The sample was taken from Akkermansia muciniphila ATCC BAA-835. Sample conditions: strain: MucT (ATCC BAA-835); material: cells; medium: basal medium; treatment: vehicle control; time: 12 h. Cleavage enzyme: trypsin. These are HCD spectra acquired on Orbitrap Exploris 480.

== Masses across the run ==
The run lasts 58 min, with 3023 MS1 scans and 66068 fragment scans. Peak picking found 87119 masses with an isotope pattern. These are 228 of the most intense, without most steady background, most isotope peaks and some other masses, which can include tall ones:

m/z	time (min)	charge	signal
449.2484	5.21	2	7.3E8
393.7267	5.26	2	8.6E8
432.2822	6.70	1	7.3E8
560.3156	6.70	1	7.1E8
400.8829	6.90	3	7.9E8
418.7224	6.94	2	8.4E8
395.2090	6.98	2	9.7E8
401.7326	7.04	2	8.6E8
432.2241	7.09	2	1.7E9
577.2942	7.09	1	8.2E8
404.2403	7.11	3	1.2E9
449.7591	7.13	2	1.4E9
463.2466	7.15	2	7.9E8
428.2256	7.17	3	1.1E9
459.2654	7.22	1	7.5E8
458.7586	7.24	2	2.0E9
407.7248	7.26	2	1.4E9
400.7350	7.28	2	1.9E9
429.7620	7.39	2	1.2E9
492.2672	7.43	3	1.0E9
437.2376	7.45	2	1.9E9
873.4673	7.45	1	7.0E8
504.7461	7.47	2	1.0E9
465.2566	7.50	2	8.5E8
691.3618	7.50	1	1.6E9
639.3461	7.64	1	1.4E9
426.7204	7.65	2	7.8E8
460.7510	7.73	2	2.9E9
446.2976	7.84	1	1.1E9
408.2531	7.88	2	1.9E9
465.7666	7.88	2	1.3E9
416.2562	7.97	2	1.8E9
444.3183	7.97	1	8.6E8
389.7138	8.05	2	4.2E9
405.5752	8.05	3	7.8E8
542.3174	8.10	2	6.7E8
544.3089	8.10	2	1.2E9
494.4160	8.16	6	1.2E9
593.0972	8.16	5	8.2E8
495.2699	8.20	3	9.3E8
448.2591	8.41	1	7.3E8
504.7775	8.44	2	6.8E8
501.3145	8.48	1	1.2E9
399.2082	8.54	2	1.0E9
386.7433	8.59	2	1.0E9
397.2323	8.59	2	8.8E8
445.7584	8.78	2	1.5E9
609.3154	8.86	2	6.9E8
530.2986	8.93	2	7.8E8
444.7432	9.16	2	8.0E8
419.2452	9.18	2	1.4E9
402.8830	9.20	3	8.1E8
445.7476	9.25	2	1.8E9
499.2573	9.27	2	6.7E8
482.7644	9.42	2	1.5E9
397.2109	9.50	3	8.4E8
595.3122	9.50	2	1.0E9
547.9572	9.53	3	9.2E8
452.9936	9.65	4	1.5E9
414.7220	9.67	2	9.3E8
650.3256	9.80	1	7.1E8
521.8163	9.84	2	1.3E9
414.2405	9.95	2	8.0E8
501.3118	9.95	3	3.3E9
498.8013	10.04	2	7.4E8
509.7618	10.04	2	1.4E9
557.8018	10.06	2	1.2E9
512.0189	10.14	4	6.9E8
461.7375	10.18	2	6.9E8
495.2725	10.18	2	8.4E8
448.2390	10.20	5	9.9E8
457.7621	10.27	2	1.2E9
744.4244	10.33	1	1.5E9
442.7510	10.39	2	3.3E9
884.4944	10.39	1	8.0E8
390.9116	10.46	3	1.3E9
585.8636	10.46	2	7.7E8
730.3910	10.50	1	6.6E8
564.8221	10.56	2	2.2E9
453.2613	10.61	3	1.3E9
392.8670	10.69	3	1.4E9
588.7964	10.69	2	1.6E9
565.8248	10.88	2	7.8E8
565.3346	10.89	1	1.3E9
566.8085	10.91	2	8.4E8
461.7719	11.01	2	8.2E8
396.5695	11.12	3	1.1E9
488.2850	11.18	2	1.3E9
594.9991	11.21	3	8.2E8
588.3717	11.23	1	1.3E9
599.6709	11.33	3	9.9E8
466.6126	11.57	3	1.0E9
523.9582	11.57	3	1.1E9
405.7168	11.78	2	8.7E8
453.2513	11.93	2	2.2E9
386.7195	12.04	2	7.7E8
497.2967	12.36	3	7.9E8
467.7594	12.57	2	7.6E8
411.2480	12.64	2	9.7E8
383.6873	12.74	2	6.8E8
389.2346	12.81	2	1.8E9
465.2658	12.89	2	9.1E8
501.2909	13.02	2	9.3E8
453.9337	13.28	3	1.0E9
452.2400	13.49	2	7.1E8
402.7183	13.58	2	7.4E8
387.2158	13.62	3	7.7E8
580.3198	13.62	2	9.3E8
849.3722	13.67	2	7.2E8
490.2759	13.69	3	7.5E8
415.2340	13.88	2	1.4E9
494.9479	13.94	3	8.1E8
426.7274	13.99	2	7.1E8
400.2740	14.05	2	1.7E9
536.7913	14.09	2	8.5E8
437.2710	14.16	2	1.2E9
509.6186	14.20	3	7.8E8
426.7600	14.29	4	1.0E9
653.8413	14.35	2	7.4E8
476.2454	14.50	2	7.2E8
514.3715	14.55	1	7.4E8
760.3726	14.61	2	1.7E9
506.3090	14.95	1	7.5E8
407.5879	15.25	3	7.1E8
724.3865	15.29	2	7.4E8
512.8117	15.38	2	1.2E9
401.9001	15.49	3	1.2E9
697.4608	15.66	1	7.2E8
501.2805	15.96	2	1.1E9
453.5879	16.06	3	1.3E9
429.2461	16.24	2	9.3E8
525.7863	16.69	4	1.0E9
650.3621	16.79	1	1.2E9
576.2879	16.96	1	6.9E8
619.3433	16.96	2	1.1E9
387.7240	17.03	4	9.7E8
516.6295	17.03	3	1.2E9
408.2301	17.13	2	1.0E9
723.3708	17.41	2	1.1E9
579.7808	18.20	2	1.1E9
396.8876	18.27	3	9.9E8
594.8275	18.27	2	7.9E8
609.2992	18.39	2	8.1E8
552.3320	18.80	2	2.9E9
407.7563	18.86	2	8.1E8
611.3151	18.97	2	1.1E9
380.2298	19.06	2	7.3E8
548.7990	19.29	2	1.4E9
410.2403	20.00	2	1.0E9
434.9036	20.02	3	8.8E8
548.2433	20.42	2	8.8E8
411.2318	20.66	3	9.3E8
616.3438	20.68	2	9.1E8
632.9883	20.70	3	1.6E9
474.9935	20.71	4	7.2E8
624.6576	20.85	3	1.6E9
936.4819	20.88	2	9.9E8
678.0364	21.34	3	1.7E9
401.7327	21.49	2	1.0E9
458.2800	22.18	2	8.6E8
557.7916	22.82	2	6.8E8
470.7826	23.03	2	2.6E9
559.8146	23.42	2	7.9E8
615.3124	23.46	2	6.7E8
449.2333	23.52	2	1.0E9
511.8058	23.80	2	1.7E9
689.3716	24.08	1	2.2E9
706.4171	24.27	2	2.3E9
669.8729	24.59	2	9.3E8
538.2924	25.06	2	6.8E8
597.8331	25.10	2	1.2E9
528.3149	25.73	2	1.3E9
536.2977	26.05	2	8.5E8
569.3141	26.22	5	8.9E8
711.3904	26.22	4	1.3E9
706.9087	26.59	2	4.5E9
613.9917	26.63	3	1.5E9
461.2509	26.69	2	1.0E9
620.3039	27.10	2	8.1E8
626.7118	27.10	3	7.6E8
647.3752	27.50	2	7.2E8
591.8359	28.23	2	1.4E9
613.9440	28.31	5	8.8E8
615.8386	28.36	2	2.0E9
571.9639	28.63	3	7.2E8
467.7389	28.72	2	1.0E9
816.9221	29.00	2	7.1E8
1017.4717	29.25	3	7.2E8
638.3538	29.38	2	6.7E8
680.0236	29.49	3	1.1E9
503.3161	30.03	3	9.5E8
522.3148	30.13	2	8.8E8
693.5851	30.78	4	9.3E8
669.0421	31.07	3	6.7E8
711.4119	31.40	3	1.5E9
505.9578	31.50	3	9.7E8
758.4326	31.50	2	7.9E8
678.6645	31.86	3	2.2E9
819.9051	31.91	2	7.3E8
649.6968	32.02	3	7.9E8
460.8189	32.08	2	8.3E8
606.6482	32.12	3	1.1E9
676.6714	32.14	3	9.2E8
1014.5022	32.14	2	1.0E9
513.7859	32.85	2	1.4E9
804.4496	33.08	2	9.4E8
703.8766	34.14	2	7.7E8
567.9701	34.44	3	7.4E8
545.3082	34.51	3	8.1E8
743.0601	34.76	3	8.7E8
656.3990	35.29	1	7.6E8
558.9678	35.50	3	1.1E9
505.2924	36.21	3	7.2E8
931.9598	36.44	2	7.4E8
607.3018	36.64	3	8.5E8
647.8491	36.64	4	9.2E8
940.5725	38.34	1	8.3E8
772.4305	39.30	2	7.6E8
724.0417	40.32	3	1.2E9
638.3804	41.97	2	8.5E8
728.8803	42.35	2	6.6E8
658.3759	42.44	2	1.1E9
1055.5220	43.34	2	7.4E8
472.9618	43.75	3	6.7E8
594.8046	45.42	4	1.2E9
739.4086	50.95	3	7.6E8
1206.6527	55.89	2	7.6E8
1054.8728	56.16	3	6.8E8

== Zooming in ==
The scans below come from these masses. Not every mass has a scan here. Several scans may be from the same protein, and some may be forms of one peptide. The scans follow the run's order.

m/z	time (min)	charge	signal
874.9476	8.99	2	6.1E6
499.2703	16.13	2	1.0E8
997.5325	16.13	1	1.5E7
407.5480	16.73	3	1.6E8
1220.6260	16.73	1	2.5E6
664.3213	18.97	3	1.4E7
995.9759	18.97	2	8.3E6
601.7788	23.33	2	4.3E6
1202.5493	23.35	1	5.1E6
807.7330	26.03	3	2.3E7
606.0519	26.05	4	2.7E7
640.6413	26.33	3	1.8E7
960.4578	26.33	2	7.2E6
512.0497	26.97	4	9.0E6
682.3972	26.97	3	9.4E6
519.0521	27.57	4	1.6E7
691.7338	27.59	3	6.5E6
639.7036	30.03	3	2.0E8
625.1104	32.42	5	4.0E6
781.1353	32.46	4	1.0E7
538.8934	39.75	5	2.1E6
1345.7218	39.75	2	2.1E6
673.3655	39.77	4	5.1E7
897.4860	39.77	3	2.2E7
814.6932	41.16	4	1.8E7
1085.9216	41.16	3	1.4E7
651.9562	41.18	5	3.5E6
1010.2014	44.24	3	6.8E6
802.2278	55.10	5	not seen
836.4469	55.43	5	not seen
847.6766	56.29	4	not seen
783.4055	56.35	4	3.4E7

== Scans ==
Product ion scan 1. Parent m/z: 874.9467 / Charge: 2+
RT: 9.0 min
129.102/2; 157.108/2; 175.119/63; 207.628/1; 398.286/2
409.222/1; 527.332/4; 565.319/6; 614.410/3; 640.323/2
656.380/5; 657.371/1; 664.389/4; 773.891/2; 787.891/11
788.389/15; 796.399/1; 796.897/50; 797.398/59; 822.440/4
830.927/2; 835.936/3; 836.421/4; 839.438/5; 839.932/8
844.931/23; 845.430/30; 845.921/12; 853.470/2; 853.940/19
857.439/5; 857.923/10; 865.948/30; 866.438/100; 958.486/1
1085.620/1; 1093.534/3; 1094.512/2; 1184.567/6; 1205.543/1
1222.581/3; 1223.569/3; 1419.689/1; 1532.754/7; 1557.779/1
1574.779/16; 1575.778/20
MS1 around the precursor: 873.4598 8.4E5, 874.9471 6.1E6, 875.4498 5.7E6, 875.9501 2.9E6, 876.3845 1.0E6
Explained peaks: -
Peptide candidates: none found

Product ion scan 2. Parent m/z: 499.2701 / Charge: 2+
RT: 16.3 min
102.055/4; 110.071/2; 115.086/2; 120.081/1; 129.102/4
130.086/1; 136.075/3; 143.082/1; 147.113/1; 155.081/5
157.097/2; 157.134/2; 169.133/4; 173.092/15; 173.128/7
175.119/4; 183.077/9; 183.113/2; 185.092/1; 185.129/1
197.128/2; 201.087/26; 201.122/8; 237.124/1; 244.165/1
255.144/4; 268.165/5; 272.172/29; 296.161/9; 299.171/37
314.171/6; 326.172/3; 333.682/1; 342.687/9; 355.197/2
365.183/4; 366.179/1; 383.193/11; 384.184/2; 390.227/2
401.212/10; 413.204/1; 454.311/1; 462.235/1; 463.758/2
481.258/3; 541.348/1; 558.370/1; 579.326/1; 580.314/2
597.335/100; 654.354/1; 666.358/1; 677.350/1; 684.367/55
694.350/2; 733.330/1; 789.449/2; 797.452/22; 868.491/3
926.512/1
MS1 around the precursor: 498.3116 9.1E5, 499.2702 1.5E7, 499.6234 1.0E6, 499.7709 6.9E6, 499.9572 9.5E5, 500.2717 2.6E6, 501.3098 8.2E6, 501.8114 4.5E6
Explained peaks: a1 at 102.06, int(SP-CO) at 157.10, int(AL-CO) at 157.13, int(PV-CO) at 169.13, a2 at 173.09, int(LS-CO) at 173.13, y1 at 175.12, b2-H2O at 183.08, int(LS-H2O) at 183.11, int(SP) at 185.09, int(AL) at 185.13, int(PV) at 197.13, b2 at 201.09, int(LS) at 201.12, y2-NH3 at 255.14, y2 at 272.17, b3-H2O at 296.16, y5^2 at 299.17, b3 at 314.17, int(PVE) at 326.17, y6-H2O^2 at 333.68, y6^2 at 342.69, b4-H2O at 383.19, y3-NH3 at 384.18, y7-H2O^2 at 390.23, y3 at 401.21, int(SPVE) at 413.20, y5-H2O at 579.33, y5-NH3 at 580.31, y6-H2O at 666.36, y6 at 684.37, y7 at 797.45, y8 at 868.49
Peptide candidates:
  EALSPVEPR (99%)

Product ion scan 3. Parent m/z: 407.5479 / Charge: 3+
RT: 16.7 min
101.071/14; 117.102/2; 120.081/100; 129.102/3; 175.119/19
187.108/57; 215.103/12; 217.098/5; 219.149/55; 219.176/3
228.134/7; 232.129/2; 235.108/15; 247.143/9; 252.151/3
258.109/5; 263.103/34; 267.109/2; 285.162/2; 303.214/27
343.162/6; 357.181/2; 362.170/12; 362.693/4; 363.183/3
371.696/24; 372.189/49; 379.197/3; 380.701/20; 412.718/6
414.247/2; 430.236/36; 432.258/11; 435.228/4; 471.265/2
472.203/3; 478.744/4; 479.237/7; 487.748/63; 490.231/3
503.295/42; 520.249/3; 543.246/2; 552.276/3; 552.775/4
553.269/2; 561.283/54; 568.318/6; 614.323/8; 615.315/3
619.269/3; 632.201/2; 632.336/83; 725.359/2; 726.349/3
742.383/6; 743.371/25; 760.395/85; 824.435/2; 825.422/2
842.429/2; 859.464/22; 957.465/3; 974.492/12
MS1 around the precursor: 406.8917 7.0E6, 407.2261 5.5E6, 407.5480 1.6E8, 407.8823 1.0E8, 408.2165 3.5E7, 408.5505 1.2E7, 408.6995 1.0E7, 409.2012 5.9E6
Explained peaks: imm(Q) at 101.07, imm(F) at 120.08, y1 at 175.12, int(DV-CO) at 187.11, int(DV) at 215.10, a2 at 219.15, int(VQ) at 228.13, int(FD-CO) at 235.11, b2 at 247.14, y4^2 at 252.15, int(QE) at 258.11, int(FD) at 263.10, y2 at 303.21, int(DVQ) at 343.16, b3 at 362.17, y6-H2O^2 at 371.70, y6-NH3^2 at 372.19, y6^2 at 380.70, y3-H2O at 414.25, y7^2 at 430.24, y3 at 432.26, int(DVQE) at 472.20, y8-H2O^2 at 478.74, y8-NH3^2 at 479.24, y8^2 at 487.75, int(FDVQ) at 490.23, y4 at 503.30, y9-H2O^2 at 552.28, y9-NH3^2 at 552.78, y9^2 at 561.28, y5-H2O at 614.32, y5-NH3 at 615.32, y5 at 632.34, y6-H2O at 742.38, y6-NH3 at 743.37, y6 at 760.40, y7-NH3 at 842.43, y7 at 859.46, y8-NH3 at 957.47, y8 at 974.49
Peptide candidates:
  VFDVQEAEKR (99%)

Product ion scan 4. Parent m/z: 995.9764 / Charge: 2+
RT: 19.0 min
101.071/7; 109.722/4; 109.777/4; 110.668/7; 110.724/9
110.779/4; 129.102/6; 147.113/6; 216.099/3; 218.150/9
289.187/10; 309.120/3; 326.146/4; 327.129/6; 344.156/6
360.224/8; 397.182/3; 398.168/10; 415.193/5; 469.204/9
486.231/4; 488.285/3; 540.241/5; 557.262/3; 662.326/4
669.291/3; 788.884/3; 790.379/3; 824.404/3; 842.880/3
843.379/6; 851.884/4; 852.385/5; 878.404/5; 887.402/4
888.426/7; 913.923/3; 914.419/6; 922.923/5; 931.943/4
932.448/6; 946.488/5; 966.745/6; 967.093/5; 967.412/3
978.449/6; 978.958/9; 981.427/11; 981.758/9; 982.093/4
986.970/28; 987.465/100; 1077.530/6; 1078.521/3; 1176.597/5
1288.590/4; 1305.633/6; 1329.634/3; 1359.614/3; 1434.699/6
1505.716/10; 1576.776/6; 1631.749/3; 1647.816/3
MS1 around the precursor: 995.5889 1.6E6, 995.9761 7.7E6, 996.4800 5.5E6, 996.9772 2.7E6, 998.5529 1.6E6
Explained peaks: a1 at 101.07, y1-H2O at 129.10, y1 at 147.11, b2 at 216.10, y2 at 218.15, y3 at 289.19, b3-H2O at 326.15, b3-NH3 at 327.13, b3 at 344.16, y4 at 360.22, b4-H2O at 397.18, b4-NH3 at 398.17, b4 at 415.19, b5-NH3 at 469.20, b5 at 486.23, y5 at 488.29, b6-NH3 at 540.24, b6 at 557.26, y6 at 662.33, b7-NH3 at 669.29, y14^2 at 788.88, y7 at 790.38, y15^2 at 824.40, b15-H2O^2 at 842.88, b15-NH3^2 at 843.38, b15^2 at 851.88, b15^2 iso1 at 852.39, b16-H2O^2 at 878.40, b16^2 at 887.40, y16^2 at 888.43, b17-H2O^2 at 913.92, b9 at 914.42, b17^2 at 922.92, y17^2 at 931.94, y17^2 iso1 at 932.45, y8 at 946.49, precursor-H2O^2 at 986.97, precursor-NH3^2 at 987.47, y9 at 1077.53, y10 at 1176.60, y11 at 1305.63, b12 at 1329.63, y12 at 1434.70, y13 at 1505.72, y14 at 1576.78, b14 at 1631.75, y15 at 1647.82
Peptide candidates:
  QSQAAAEEVMRQC[Propionamide]QAAAK (90%)

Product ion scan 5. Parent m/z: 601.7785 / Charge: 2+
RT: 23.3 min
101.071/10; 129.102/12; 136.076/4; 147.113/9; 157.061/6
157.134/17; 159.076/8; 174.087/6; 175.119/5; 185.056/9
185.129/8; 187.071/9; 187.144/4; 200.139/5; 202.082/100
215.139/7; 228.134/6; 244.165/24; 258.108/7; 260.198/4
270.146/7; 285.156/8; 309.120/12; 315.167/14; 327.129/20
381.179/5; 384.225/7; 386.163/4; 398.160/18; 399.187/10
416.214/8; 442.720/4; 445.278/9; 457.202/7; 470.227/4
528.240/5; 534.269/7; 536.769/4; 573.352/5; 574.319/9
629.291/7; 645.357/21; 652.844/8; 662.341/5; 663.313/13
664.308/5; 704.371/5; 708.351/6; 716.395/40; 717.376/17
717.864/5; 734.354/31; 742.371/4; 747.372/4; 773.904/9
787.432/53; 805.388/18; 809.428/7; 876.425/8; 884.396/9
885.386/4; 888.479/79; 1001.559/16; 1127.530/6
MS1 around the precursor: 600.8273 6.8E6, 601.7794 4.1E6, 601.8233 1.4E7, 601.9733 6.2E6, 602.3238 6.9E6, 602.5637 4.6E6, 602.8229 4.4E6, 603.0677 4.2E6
Explained peaks: imm(Q) at 101.07, y1 at 175.12, b3-H2O at 309.12, b3 at 327.13, y4 at 534.27, y5 at 663.31, y6 at 734.35, y7 at 805.39, y8 at 876.43
Peptide candidates:
  [Gln->pyro-Glu]-QSQAAAEEVMR (99%)

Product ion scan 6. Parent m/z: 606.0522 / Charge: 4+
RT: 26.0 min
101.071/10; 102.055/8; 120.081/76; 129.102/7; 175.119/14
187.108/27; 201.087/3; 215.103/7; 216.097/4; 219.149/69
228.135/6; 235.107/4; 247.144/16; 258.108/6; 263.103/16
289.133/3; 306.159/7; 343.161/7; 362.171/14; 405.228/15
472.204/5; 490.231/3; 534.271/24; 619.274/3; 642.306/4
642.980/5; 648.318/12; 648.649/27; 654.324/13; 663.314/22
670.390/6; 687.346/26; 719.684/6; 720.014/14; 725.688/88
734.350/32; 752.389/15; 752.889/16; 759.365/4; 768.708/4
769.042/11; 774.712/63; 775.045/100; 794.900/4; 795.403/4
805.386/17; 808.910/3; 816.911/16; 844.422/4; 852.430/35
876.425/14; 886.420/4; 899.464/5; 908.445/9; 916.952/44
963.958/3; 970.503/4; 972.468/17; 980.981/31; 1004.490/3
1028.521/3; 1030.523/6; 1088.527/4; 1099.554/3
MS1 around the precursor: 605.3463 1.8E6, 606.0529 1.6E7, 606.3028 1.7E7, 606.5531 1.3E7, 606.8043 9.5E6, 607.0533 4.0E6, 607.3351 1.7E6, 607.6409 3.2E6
Against scan 3, the neutral mass is about 1200.56 Da heavier. Recurring here: scan 3's b2, b3 and y1. Shifted by that mass, divided by the ion's charge: scan 3's y4^2 to 852.43 (y15^2 here), y6^2 to 980.98 (y17^2 here), y7^2 to 1030.52 (y18^2 here).
Explained peaks: imm(Q) at 101.07, imm(E) at 102.06, imm(F) at 120.08, y1 at 175.12, int(DV-CO) at 187.11, int(EA) at 201.09, int(DV) at 215.10, int(QS) at 216.10, a2 at 219.15, int(VQ) at 228.14, int(FD-CO) at 235.11, b2 at 247.14, int(QE) at 258.11, int(FD) at 263.10, y2-NH3 at 289.13, y2 at 306.16, int(DVQ) at 343.16, b3 at 362.17, y3 at 405.23, int(DVQE) at 472.20, int(FDVQ) at 490.23, y4 at 534.27, y17^3 at 654.32, y5 at 663.31, y18^3 at 687.35, y19^3 at 725.69, y6 at 734.35, y13^2 at 752.39, y13^2 iso1 at 752.89, y20^3 at 774.71, y20^3 iso1 at 775.05, y7 at 805.39, b14^2 at 808.91, y14^2 at 816.91, b15^2 at 844.42, y15^2 at 852.43, y8 at 876.43, y16-NH3^2 at 908.45, y16^2 at 916.95, y17-NH3^2 at 972.47, y17^2 at 980.98, y9 at 1004.49, y18^2 at 1030.52
Peptide candidates:
  VFDVQEAEKRQSQAAAEEVMR (99%)

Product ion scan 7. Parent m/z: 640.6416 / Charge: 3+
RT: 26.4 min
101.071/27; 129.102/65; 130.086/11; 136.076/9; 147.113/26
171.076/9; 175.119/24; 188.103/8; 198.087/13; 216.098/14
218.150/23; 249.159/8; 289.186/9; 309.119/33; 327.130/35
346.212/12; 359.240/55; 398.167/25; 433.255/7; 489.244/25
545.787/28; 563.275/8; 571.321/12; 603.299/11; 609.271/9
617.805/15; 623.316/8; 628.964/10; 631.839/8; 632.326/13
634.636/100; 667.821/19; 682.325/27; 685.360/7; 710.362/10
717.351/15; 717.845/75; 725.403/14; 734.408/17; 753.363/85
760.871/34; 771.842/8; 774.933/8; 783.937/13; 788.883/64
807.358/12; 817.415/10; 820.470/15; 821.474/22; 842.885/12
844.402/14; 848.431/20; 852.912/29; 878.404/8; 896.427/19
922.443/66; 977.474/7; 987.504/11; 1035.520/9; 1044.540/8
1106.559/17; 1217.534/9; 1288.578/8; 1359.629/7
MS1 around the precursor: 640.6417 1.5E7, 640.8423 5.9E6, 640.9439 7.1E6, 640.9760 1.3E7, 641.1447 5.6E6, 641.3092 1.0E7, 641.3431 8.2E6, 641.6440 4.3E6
Against scan 4, this peptide measures about 71.04 Da lighter. Shared peaks include scan 4's b2, y1, y2 and y3. Shifted by that mass, divided by the ion's charge: scan 4's y14^2 to 753.36, y15^2 to 788.88, y16^2 to 852.91, y17^2 to 896.43.
Explained peaks: a1 at 101.07, y1-H2O at 129.10, y1-NH3 at 130.09, y1 at 147.11, a2 at 188.10, b2-H2O at 198.09, b2 at 216.10, y2 at 218.15, y3 at 289.19, b3-NH3 at 327.13, b4-NH3 at 398.17, y11^2 at 617.81, precursor-H2O^3 at 634.64, y12^2 at 682.33, y13^2 at 717.85, y14^2 at 753.36, b14-H2O^2 at 771.84, y15^2 at 788.88, b15-H2O^2 at 807.36, b16-H2O^2 at 842.89, y16-NH3^2 at 844.40, y16^2 at 852.91, b17-H2O^2 at 878.40, y17^2 at 896.43
Peptide candidates:
  QSQAAAEEVMRQCQAAAK (99%)

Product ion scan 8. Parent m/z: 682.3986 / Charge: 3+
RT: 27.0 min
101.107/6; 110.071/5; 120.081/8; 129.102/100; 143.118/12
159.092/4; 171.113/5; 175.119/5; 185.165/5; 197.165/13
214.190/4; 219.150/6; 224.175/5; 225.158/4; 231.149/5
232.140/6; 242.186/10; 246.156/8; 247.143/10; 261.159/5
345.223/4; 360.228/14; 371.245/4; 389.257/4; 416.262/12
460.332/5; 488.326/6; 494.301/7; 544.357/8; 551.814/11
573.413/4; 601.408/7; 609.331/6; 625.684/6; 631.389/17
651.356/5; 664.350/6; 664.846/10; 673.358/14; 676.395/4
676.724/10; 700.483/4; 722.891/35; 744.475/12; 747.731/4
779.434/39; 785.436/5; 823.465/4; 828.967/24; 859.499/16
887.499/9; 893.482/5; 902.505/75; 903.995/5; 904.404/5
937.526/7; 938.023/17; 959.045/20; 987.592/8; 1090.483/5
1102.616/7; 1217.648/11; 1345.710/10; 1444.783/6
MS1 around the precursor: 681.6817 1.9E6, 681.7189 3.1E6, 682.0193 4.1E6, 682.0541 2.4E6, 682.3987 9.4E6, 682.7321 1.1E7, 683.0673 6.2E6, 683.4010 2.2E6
Explained peaks: a1 at 101.11, imm(F) at 120.08, int(IG-CO) at 143.12, int(IG) at 171.11, y1 at 175.12, a2 at 214.19, int(FV-CO) at 219.15, b2-H2O at 224.18, b2-NH3 at 225.16, y2 at 232.14, b2 at 242.19, int(FV) at 247.14, int(IF) at 261.16, y3 at 345.22, int(IFV) at 360.23, b3-H2O at 371.25, b3 at 389.26, y4 at 416.26, a4 at 460.33, b4 at 488.33, y9^2 at 494.30, y5 at 544.36, y10^2 at 551.81, a5 at 573.41, b5 at 601.41, y11^2 at 609.33, y6 at 631.39, b11^2 at 651.36, y12-H2O^2 at 664.35, y12-NH3^2 at 664.85, y12^2 at 673.36, precursor-H2O^3 at 676.40, precursor-NH3^3 at 676.72, b6 at 700.48, y13^2 at 722.89, y7 at 744.48, y14^2 at 779.43, y15^2 at 828.97, y8 at 859.50, y16^2 at 902.51, y17^2 at 959.05, y9 at 987.59, y10 at 1102.62, y11 at 1217.65, y12 at 1345.71, y13 at 1444.78
Peptide candidates:
  KIFVIVQDDKDLSKAIGR (99%)

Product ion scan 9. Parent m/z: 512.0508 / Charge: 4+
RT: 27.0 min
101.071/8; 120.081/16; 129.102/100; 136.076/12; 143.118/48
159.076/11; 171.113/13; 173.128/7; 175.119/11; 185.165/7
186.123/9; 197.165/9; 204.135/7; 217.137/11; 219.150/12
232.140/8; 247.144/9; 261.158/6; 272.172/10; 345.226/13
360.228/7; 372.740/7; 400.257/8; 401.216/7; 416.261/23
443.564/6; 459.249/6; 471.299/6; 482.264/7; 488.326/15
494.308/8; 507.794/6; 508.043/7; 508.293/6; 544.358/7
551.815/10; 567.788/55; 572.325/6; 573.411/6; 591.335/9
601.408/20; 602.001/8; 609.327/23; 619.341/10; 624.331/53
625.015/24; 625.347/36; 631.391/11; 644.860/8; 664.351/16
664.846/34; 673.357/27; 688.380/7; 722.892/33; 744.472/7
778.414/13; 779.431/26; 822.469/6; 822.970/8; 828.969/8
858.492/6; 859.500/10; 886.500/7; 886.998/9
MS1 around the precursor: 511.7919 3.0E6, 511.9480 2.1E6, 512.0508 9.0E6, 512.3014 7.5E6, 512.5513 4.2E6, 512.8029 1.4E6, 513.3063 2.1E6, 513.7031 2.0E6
The same neutral mass as scan 8, in a different charge state and at about the same time. Recurring here: scan 8's y7, y8, y10^2, y11^2, y12^2, y13^2, y14^2 and y15^2.
Explained peaks: imm(Q) at 101.07, imm(F) at 120.08, y1 at 175.12, b3-H2O^2 at 186.12, y2 at 232.14, y3 at 345.23, int(IFV) at 360.23, y7^2 at 372.74, int(LSKA) at 400.26, y4 at 416.26, b4-NH3 at 471.30, y13^3 at 482.26, b4 at 488.33, precursor-NH3^4 at 507.79, precursor-NH3^4 iso1 at 508.04, precursor-NH3^4 iso2 at 508.29, y5 at 544.36, y10^2 at 551.82, a5 at 573.41, b5 at 601.41, y16^3 at 602.00, y11^2 at 609.33, y6 at 631.39, y12-H2O^2 at 664.35, y12-NH3^2 at 664.85, y12^2 at 673.36, y13^2 at 722.89, y7 at 744.47, y14^2 at 779.43, y15^2 at 828.97, y8 at 859.50
Peptide candidates:
  KIFVIVQDDKDLSKAIGR (99%)

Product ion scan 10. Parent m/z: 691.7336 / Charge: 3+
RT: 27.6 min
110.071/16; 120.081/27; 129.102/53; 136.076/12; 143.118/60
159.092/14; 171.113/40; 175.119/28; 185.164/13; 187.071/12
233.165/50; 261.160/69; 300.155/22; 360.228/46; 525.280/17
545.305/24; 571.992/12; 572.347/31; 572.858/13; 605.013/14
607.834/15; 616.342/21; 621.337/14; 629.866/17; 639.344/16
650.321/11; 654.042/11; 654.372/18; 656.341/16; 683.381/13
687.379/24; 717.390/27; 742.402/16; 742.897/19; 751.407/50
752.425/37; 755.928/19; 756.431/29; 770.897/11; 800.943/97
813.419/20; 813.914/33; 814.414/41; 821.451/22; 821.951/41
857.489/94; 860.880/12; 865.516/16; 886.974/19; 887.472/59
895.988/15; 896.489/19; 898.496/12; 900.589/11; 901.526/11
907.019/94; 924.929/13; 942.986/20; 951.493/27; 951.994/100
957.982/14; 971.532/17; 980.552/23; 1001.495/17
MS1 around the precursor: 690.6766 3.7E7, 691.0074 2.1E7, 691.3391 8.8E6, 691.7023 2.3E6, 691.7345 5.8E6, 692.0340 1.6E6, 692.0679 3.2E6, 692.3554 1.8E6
Explained peaks: imm(F) at 120.08, int(IG-CO) at 143.12, int(IG) at 171.11, y1 at 175.12, a2 at 233.17, b2 at 261.16, b3 at 360.23, y15^3 at 571.99, y10^2 at 572.35, y16^3 at 605.01, y11^2 at 629.87, y17^3 at 654.04, y17^3 iso1 at 654.37, b13-NH3^2 at 742.90, y14^2 at 800.94, y15^2 at 857.49, y16^2 at 907.02, y17^2 at 980.55
Peptide candidates:
  IFVIVQDDKDLSKAIGRR (99%)

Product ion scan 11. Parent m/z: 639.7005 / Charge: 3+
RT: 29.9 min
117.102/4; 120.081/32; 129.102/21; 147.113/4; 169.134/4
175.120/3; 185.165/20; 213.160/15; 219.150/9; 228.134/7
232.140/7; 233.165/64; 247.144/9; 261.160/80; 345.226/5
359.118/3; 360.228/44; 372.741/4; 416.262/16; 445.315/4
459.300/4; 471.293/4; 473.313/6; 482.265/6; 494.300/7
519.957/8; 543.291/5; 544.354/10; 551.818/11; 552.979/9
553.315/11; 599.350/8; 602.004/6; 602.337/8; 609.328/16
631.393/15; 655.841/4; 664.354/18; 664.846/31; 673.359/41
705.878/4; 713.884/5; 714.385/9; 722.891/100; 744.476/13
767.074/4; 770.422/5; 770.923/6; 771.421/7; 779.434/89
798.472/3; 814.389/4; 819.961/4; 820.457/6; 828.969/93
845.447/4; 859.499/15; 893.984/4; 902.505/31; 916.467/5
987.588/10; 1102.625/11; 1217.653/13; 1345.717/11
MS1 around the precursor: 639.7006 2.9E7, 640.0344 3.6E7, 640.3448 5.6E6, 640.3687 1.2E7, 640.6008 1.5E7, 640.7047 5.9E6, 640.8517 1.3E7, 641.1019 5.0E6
Compared with scan 8, this peptide measures about 128.09 Da lighter. Shared peaks include scan 8's y11, y11^2, y12, y12^2, y13^2, y14^2, y15^2 and y16^2. Shifted by that mass: scan 8's b3 to 261.16 (b2 here), b4 to 360.23 (b3 here), b5 to 473.31 (b4 here).
Explained peaks: imm(F) at 120.08, y1 at 175.12, int(VI-CO) at 185.17, int(VI) at 213.16, int(FV-CO) at 219.15, int(VQ) at 228.13, y2 at 232.14, a2 at 233.17, int(FV) at 247.14, b2 at 261.16, y3 at 345.23, int(QDD) at 359.12, b3 at 360.23, y7^2 at 372.74, y4 at 416.26, a4 at 445.32, int(FVIV) at 459.30, b4 at 473.31, y9^2 at 494.30, y14^3 at 519.96, y5 at 544.35, y10^2 at 551.82, y15^3 at 552.98, y15^3 iso1 at 553.32, y16^3 at 602.00, y16^3 iso1 at 602.34, y11^2 at 609.33, y6 at 631.39, y12-H2O^2 at 664.35, y12-NH3^2 at 664.85, y12^2 at 673.36, y13-H2O^2 at 713.88, y13-NH3^2 at 714.39, y13^2 at 722.89, y7 at 744.48, y14-H2O^2 at 770.42, y14-NH3^2 at 770.92, y14-NH3^2 iso1 at 771.42, y14^2 at 779.43, y15-H2O^2 at 819.96, y15-NH3^2 at 820.46, y15^2 at 828.97, y8 at 859.50, y16-NH3^2 at 893.98, y16^2 at 902.51, y9 at 987.59, y10 at 1102.63, y11 at 1217.65, y12 at 1345.72
Peptide candidates:
  IFVIVQDDKDLSKAIGR (99%)

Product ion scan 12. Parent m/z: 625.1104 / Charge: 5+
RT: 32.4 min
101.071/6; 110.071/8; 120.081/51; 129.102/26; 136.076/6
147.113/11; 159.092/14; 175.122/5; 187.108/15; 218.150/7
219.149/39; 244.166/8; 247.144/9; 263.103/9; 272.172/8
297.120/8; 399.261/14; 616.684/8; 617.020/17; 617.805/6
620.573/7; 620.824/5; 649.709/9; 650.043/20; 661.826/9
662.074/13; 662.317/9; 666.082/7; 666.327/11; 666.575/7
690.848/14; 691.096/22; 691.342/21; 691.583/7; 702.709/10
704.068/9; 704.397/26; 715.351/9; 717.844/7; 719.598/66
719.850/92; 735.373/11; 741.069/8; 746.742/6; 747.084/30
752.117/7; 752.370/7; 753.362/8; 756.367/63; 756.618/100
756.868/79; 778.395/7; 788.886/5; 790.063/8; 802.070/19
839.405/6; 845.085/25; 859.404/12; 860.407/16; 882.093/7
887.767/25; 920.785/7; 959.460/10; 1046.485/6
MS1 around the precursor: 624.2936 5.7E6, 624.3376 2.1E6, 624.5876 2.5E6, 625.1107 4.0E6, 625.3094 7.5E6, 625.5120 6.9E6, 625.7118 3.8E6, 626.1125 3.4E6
Relative to scan 6, the neutral mass is about 700.34 Da heavier. The peaks in common include scan 6's b2. Shifted by that mass, divided by the ion's charge: that scan's y17^3 to 887.77 (y24^3 here), y18^3 to 920.79 (y25^3 here).
Explained peaks: imm(Q) at 101.07, imm(F) at 120.08, y1-H2O at 129.10, y1 at 147.11, y2 at 218.15, a2 at 219.15, b2 at 247.14, y11^2 at 617.81, y13^2 at 717.84, y20^3 at 735.37, y14^2 at 753.36, y21^3 at 778.40, y15^2 at 788.89, y22^3 at 802.07, y23^3 at 845.09, y24^3 at 887.77, y25^3 at 920.79
Peptide candidates:
  VFDVQEAEKRQSQAAAEEVMRQCQAAAK (90%)

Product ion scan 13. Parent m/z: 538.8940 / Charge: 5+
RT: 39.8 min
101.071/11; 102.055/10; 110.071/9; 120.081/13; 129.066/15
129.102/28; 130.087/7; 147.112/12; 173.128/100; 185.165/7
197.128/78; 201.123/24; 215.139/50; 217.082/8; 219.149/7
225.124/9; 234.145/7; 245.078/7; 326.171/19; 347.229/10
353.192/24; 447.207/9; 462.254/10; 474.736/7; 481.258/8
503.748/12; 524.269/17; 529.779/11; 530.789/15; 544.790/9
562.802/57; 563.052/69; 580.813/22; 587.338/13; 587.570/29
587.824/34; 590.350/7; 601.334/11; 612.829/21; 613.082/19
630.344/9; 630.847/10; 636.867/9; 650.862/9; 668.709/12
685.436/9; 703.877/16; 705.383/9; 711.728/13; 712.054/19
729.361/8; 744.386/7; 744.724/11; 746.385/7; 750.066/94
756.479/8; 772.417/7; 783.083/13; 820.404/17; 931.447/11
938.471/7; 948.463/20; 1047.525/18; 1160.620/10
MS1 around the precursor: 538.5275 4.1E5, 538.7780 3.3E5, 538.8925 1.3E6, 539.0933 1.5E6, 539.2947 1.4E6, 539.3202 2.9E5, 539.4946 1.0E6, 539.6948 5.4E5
Explained peaks: imm(Q) at 101.07, a1 at 102.06, imm(F) at 120.08, y1-H2O at 129.10, y1-NH3 at 130.09, y1 at 147.11, a2 at 215.14, b2-H2O at 225.12, y2 at 234.15, b3-H2O at 326.17, y3 at 347.23, y6^2 at 353.19, y4 at 462.25, y8^2 at 474.74, y9^2 at 524.27, y10^2 at 580.81, y5 at 590.35, y11^2 at 630.34, y11^2 iso1 at 630.85, y17^3 at 668.71, y12^2 at 703.88, y6 at 705.38, y18^3 at 711.73, y19^3 at 750.07, y20^3 at 783.08, y7 at 820.40, y8-NH3 at 931.45, y8 at 948.46, y9 at 1047.53, y10 at 1160.62
Peptide candidates:
  EITVDEEARKIFVIVQDDKDLSK (99%)

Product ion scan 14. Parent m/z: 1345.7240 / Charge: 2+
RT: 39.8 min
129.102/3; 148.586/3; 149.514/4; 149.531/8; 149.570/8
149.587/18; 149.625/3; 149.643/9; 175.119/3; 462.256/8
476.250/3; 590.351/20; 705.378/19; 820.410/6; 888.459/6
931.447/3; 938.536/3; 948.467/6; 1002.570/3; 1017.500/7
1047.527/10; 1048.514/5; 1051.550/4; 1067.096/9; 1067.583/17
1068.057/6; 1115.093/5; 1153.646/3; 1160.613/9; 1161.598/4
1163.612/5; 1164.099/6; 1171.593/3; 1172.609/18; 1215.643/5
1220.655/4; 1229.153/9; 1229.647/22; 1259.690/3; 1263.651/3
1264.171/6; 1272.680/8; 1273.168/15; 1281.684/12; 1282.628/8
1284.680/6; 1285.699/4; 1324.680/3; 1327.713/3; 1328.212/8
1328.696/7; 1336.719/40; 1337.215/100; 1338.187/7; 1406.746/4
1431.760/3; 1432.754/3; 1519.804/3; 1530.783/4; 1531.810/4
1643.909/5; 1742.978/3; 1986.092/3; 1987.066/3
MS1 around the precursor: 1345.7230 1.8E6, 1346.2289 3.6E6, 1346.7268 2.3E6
Same neutral mass as scan 13, in a different charge state and at about the same time. Recurring here: that scan's y4, y5, y6, y7, y8, y9 and y10.
Explained peaks: y1-H2O at 129.10, y4 at 462.26, y5 at 590.35, y6 at 705.38, y7 at 820.41, y8-NH3 at 931.45, y8 at 948.47, y17^2 at 1002.57, y9 at 1047.53, y18^2 at 1067.10, b19^2 at 1115.09, y10 at 1160.61, b20-H2O^2 at 1163.61, b20-NH3^2 at 1164.10, b10 at 1171.59, b20^2 at 1172.61, y21-H2O^2 at 1215.64, b21-NH3^2 at 1220.66, b21^2 at 1229.15, b21^2 iso1 at 1229.65, y11 at 1259.69, b22-H2O^2 at 1263.65, b22-NH3^2 at 1264.17, b22^2 at 1272.68, b11 at 1284.68, precursor-H2O^2 at 1336.72, precursor-NH3^2 at 1337.22, y12 at 1406.75, b12 at 1431.76, b12 iso1 at 1432.75, b14 at 1643.91, b15 at 1742.98, b17 at 1986.09, y17-NH3 at 1987.07
Peptide candidates:
  EITVDEEARKIFVIVQDDKDLSK (99%)

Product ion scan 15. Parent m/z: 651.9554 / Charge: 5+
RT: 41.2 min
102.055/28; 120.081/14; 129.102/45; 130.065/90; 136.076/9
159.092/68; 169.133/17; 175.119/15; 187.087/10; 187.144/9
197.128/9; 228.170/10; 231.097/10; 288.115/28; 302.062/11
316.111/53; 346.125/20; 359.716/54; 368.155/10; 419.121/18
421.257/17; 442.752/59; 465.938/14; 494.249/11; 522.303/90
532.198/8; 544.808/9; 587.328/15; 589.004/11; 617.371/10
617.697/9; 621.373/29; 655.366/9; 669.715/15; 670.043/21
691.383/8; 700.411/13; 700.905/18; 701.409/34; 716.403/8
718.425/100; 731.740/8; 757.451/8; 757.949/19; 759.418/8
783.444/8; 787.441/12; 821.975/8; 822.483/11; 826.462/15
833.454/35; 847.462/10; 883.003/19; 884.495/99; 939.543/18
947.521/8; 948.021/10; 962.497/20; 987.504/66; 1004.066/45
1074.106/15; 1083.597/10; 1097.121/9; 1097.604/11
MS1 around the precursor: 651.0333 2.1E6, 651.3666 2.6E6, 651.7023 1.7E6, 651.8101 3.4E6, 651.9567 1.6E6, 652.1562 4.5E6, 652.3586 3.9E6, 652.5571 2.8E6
Explained peaks: imm(E) at 102.06, imm(F) at 120.08, imm(W) at 159.09, int(PV-CO) at 169.13, y1 at 175.12, int(PV) at 197.13, b2 at 228.17, int(TE) at 231.10, int(TED) at 346.13, y6^2 at 359.72, y3 at 421.26, y4 at 522.30, b15^3 at 589.00, y5 at 621.37, b11^2 at 655.37, b17^3 at 669.72, b17^3 iso1 at 670.04, y6-H2O at 700.41, y6 at 718.43, b18^3 at 731.74, b7-NH3 at 822.48, b14^2 at 826.46, y7 at 833.45, b15^2 at 883.00, b16^2 at 939.54, y8 at 962.50, b17^2 at 1004.07
Peptide candidates:
  VKNIVRELNNEKVDILEWTEDPVTFVR (99%)

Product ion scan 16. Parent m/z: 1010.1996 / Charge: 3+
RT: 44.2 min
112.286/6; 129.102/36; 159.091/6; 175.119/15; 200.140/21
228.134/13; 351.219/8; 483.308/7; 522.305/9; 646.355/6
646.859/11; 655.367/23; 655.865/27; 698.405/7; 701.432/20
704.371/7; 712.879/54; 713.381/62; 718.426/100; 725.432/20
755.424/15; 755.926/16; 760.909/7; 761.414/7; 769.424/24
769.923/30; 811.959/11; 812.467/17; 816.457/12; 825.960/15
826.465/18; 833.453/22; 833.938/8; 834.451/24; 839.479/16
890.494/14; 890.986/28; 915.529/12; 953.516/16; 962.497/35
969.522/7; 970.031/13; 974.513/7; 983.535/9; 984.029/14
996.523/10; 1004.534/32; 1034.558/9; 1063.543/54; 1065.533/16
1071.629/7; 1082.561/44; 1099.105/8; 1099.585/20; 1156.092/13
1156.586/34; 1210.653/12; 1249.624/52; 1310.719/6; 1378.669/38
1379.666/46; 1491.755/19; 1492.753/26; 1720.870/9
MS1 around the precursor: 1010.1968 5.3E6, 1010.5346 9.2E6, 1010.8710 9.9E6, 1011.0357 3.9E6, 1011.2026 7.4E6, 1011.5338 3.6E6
Against scan 15, the neutral mass is about 227.16 Da lighter. Shared peaks include that scan's y1, y4, y6, y7 and y8. Shifted by that mass, divided by the ion's charge: scan 15's b14^2 to 712.88 (b12^2 here), b15^2 to 769.42 (b13^2 here), b16^2 to 825.96 (b14^2 here), b17^2 to 890.49 (b15^2 here).
Explained peaks: imm(W) at 159.09, y1 at 175.12, a2 at 200.14, b2 at 228.13, b4 at 483.31, y4 at 522.31, b11-H2O^2 at 646.36, b11-NH3^2 at 646.86, b11^2 at 655.37, b11^2 iso1 at 655.87, b12-NH3^2 at 704.37, b12^2 at 712.88, b12^2 iso1 at 713.38, y6 at 718.43, b6 at 725.43, b13-NH3^2 at 760.91, b13-NH3^2 iso1 at 761.41, b13^2 at 769.42, b13^2 iso1 at 769.92, b14^2 at 825.96, b14^2 iso1 at 826.47, y7 at 833.45, b7 at 839.48, b15^2 at 890.49, b8 at 953.52, y8 at 962.50, b16-H2O^2 at 974.51, b16^2 at 983.54, b16^2 iso1 at 984.03, precursor-NH3^3 at 1004.53, y9 at 1063.54, b9-NH3 at 1065.53, b9 at 1082.56, b19^2 at 1156.09, b19^2 iso1 at 1156.59, b10 at 1210.65, y10 at 1249.62, y11 at 1378.67, y11 iso1 at 1379.67, y12 at 1491.76, y12 iso1 at 1492.75
Peptide candidates:
  NIVRELNNEKVDILEWTEDPVTFVR (99%)

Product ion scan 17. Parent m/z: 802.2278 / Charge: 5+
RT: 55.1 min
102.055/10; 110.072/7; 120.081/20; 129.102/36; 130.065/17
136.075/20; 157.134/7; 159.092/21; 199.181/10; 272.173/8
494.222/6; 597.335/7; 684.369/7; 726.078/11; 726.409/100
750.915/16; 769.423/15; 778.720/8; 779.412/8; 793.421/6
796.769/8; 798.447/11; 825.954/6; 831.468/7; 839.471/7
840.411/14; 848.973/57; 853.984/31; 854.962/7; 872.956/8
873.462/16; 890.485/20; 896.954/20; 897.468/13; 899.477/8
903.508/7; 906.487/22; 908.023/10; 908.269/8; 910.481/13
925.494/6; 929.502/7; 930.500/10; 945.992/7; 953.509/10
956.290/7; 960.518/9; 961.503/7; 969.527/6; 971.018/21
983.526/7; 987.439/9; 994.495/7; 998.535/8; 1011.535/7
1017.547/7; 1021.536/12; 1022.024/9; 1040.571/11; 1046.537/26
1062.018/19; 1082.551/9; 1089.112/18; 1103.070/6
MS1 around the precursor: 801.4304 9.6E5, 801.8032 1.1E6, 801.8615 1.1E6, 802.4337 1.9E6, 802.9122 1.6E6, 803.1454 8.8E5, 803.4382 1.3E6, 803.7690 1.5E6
Relative to scan 16, the neutral mass is about 978.53 Da heavier. Shared peaks include scan 16's b7, b8, b9, b13^2, b14^2, b15^2 and b16^2.
Explained peaks: imm(E) at 102.06, imm(F) at 120.08, imm(W) at 159.09, y2 at 272.17, y5 at 597.34, y6 at 684.37, y13^2 at 750.92, b13^2 at 769.42, y33^5 at 779.41, b14^2 at 825.95, b7 at 839.47, y15^2 at 848.97, b15^2 at 890.49, y16-H2O^2 at 897.47, y16^2 at 906.49, b8 at 953.51, y17^2 at 971.02, b16^2 at 983.53, y18^2 at 1021.54, b9 at 1082.55
Peptide candidates:
  NIVRELNNEKVDILEWTEDPVTFVREALSPVEPR (90%)

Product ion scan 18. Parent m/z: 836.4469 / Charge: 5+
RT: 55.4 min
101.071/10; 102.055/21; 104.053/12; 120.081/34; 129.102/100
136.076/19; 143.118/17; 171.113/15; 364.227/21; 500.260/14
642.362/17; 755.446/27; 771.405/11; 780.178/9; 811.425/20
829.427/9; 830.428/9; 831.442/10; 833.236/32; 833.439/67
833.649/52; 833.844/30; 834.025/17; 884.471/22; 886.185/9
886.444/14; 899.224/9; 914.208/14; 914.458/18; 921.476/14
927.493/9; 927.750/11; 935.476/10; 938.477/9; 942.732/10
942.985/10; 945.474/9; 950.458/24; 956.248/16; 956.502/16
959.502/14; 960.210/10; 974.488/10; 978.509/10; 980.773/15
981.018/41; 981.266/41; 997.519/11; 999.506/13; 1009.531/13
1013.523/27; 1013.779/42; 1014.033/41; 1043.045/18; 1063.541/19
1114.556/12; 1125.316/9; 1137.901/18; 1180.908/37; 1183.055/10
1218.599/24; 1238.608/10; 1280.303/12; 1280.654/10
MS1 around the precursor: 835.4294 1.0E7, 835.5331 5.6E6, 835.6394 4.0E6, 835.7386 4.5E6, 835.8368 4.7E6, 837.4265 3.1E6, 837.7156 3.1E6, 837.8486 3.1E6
Explained peaks: -
Peptide candidates: not identified

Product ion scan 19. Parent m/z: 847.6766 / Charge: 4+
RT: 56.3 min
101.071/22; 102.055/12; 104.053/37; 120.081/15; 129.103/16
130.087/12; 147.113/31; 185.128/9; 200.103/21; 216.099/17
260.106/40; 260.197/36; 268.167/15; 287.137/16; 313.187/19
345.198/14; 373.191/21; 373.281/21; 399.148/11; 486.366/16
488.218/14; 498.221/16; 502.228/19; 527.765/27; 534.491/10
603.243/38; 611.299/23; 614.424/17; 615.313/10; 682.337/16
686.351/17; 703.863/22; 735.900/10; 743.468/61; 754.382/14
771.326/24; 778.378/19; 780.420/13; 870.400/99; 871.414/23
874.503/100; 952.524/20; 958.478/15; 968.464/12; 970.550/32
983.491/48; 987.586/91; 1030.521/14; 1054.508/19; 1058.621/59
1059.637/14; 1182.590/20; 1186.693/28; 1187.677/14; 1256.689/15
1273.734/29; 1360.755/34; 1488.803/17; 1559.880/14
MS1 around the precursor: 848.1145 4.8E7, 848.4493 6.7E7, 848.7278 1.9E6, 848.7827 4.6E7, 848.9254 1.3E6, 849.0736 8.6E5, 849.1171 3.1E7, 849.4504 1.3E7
Explained peaks: -
Peptide candidates: no confident match
Several fragments fit a peptide of similar m/z: AGMLDDPAVLAQSSQALMEQLLLK (3+), giving y1 at 147.11, b3 at 260.11, y2 at 260.20, b4 at 373.19, y3 at 373.28, y4 at 486.37, b5 at 488.22, b6 at 603.24, y5 at 614.42, y6 at 743.47, b9 at 870.40, y7 at 874.50, b10 at 983.49, y8 at 987.59, y9 at 1058.62, y10 at 1186.69, y12 at 1360.76, y13 at 1488.80

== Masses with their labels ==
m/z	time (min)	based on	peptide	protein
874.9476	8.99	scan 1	unknown	-
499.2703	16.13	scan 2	EALSPVEPR	nusA
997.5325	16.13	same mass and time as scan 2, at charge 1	EALSPVEPR	nusA
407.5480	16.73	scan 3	VFDVQEAEKR	nusA
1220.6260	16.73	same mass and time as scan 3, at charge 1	VFDVQEAEKR	nusA
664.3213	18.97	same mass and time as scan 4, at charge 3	QSQAAAEEVMRQC[Propionamide]QAAAK	nusA
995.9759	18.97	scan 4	QSQAAAEEVMRQC[Propionamide]QAAAK	nusA
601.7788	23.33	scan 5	[Gln->pyro-Glu]-QSQAAAEEVMR	nusA
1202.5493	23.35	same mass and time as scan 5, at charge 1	[Gln->pyro-Glu]-QSQAAAEEVMR	nusA
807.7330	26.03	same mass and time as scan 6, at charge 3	VFDVQEAEKRQSQAAAEEVMR	nusA
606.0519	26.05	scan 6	VFDVQEAEKRQSQAAAEEVMR	nusA
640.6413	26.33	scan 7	QSQAAAEEVMRQCQAAAK	nusA
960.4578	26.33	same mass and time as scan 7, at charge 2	QSQAAAEEVMRQCQAAAK	nusA
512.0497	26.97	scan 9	KIFVIVQDDKDLSKAIGR	nusA
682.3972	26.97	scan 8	KIFVIVQDDKDLSKAIGR	nusA
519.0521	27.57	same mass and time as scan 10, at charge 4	IFVIVQDDKDLSKAIGRR	nusA
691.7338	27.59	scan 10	IFVIVQDDKDLSKAIGRR	nusA
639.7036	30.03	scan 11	IFVIVQDDKDLSKAIGR	nusA
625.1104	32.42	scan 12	VFDVQEAEKRQSQAAAEEVMRQCQAAAK	nusA
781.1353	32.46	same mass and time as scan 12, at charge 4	VFDVQEAEKRQSQAAAEEVMRQCQAAAK	nusA
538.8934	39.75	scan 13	EITVDEEARKIFVIVQDDKDLSK	nusA
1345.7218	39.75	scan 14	EITVDEEARKIFVIVQDDKDLSK	nusA
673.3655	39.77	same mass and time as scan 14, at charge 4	EITVDEEARKIFVIVQDDKDLSK	nusA
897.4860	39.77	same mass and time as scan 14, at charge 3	EITVDEEARKIFVIVQDDKDLSK	nusA
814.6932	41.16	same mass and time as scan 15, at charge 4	VKNIVRELNNEKVDILEWTEDPVTFVR	nusA
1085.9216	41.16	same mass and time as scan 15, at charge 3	VKNIVRELNNEKVDILEWTEDPVTFVR	nusA
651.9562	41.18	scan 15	VKNIVRELNNEKVDILEWTEDPVTFVR	nusA
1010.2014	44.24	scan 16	NIVRELNNEKVDILEWTEDPVTFVR	nusA
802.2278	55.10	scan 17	NIVRELNNEKVDILEWTEDPVTFVREALSPVEPR	nusA
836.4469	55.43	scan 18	unknown	-
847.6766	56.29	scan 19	unknown	-
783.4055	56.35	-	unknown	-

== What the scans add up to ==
- Scans 2, 3, 4, 5, 6, 7, 8, 9, 10, 11, 12, 13, 14, 15, 16 and 17: 13 peptides of Transcription termination/antitermination protein NusA (nusA, B2UQQ4). These scans cover residues 263-326 and 345-372 of its 431 residues.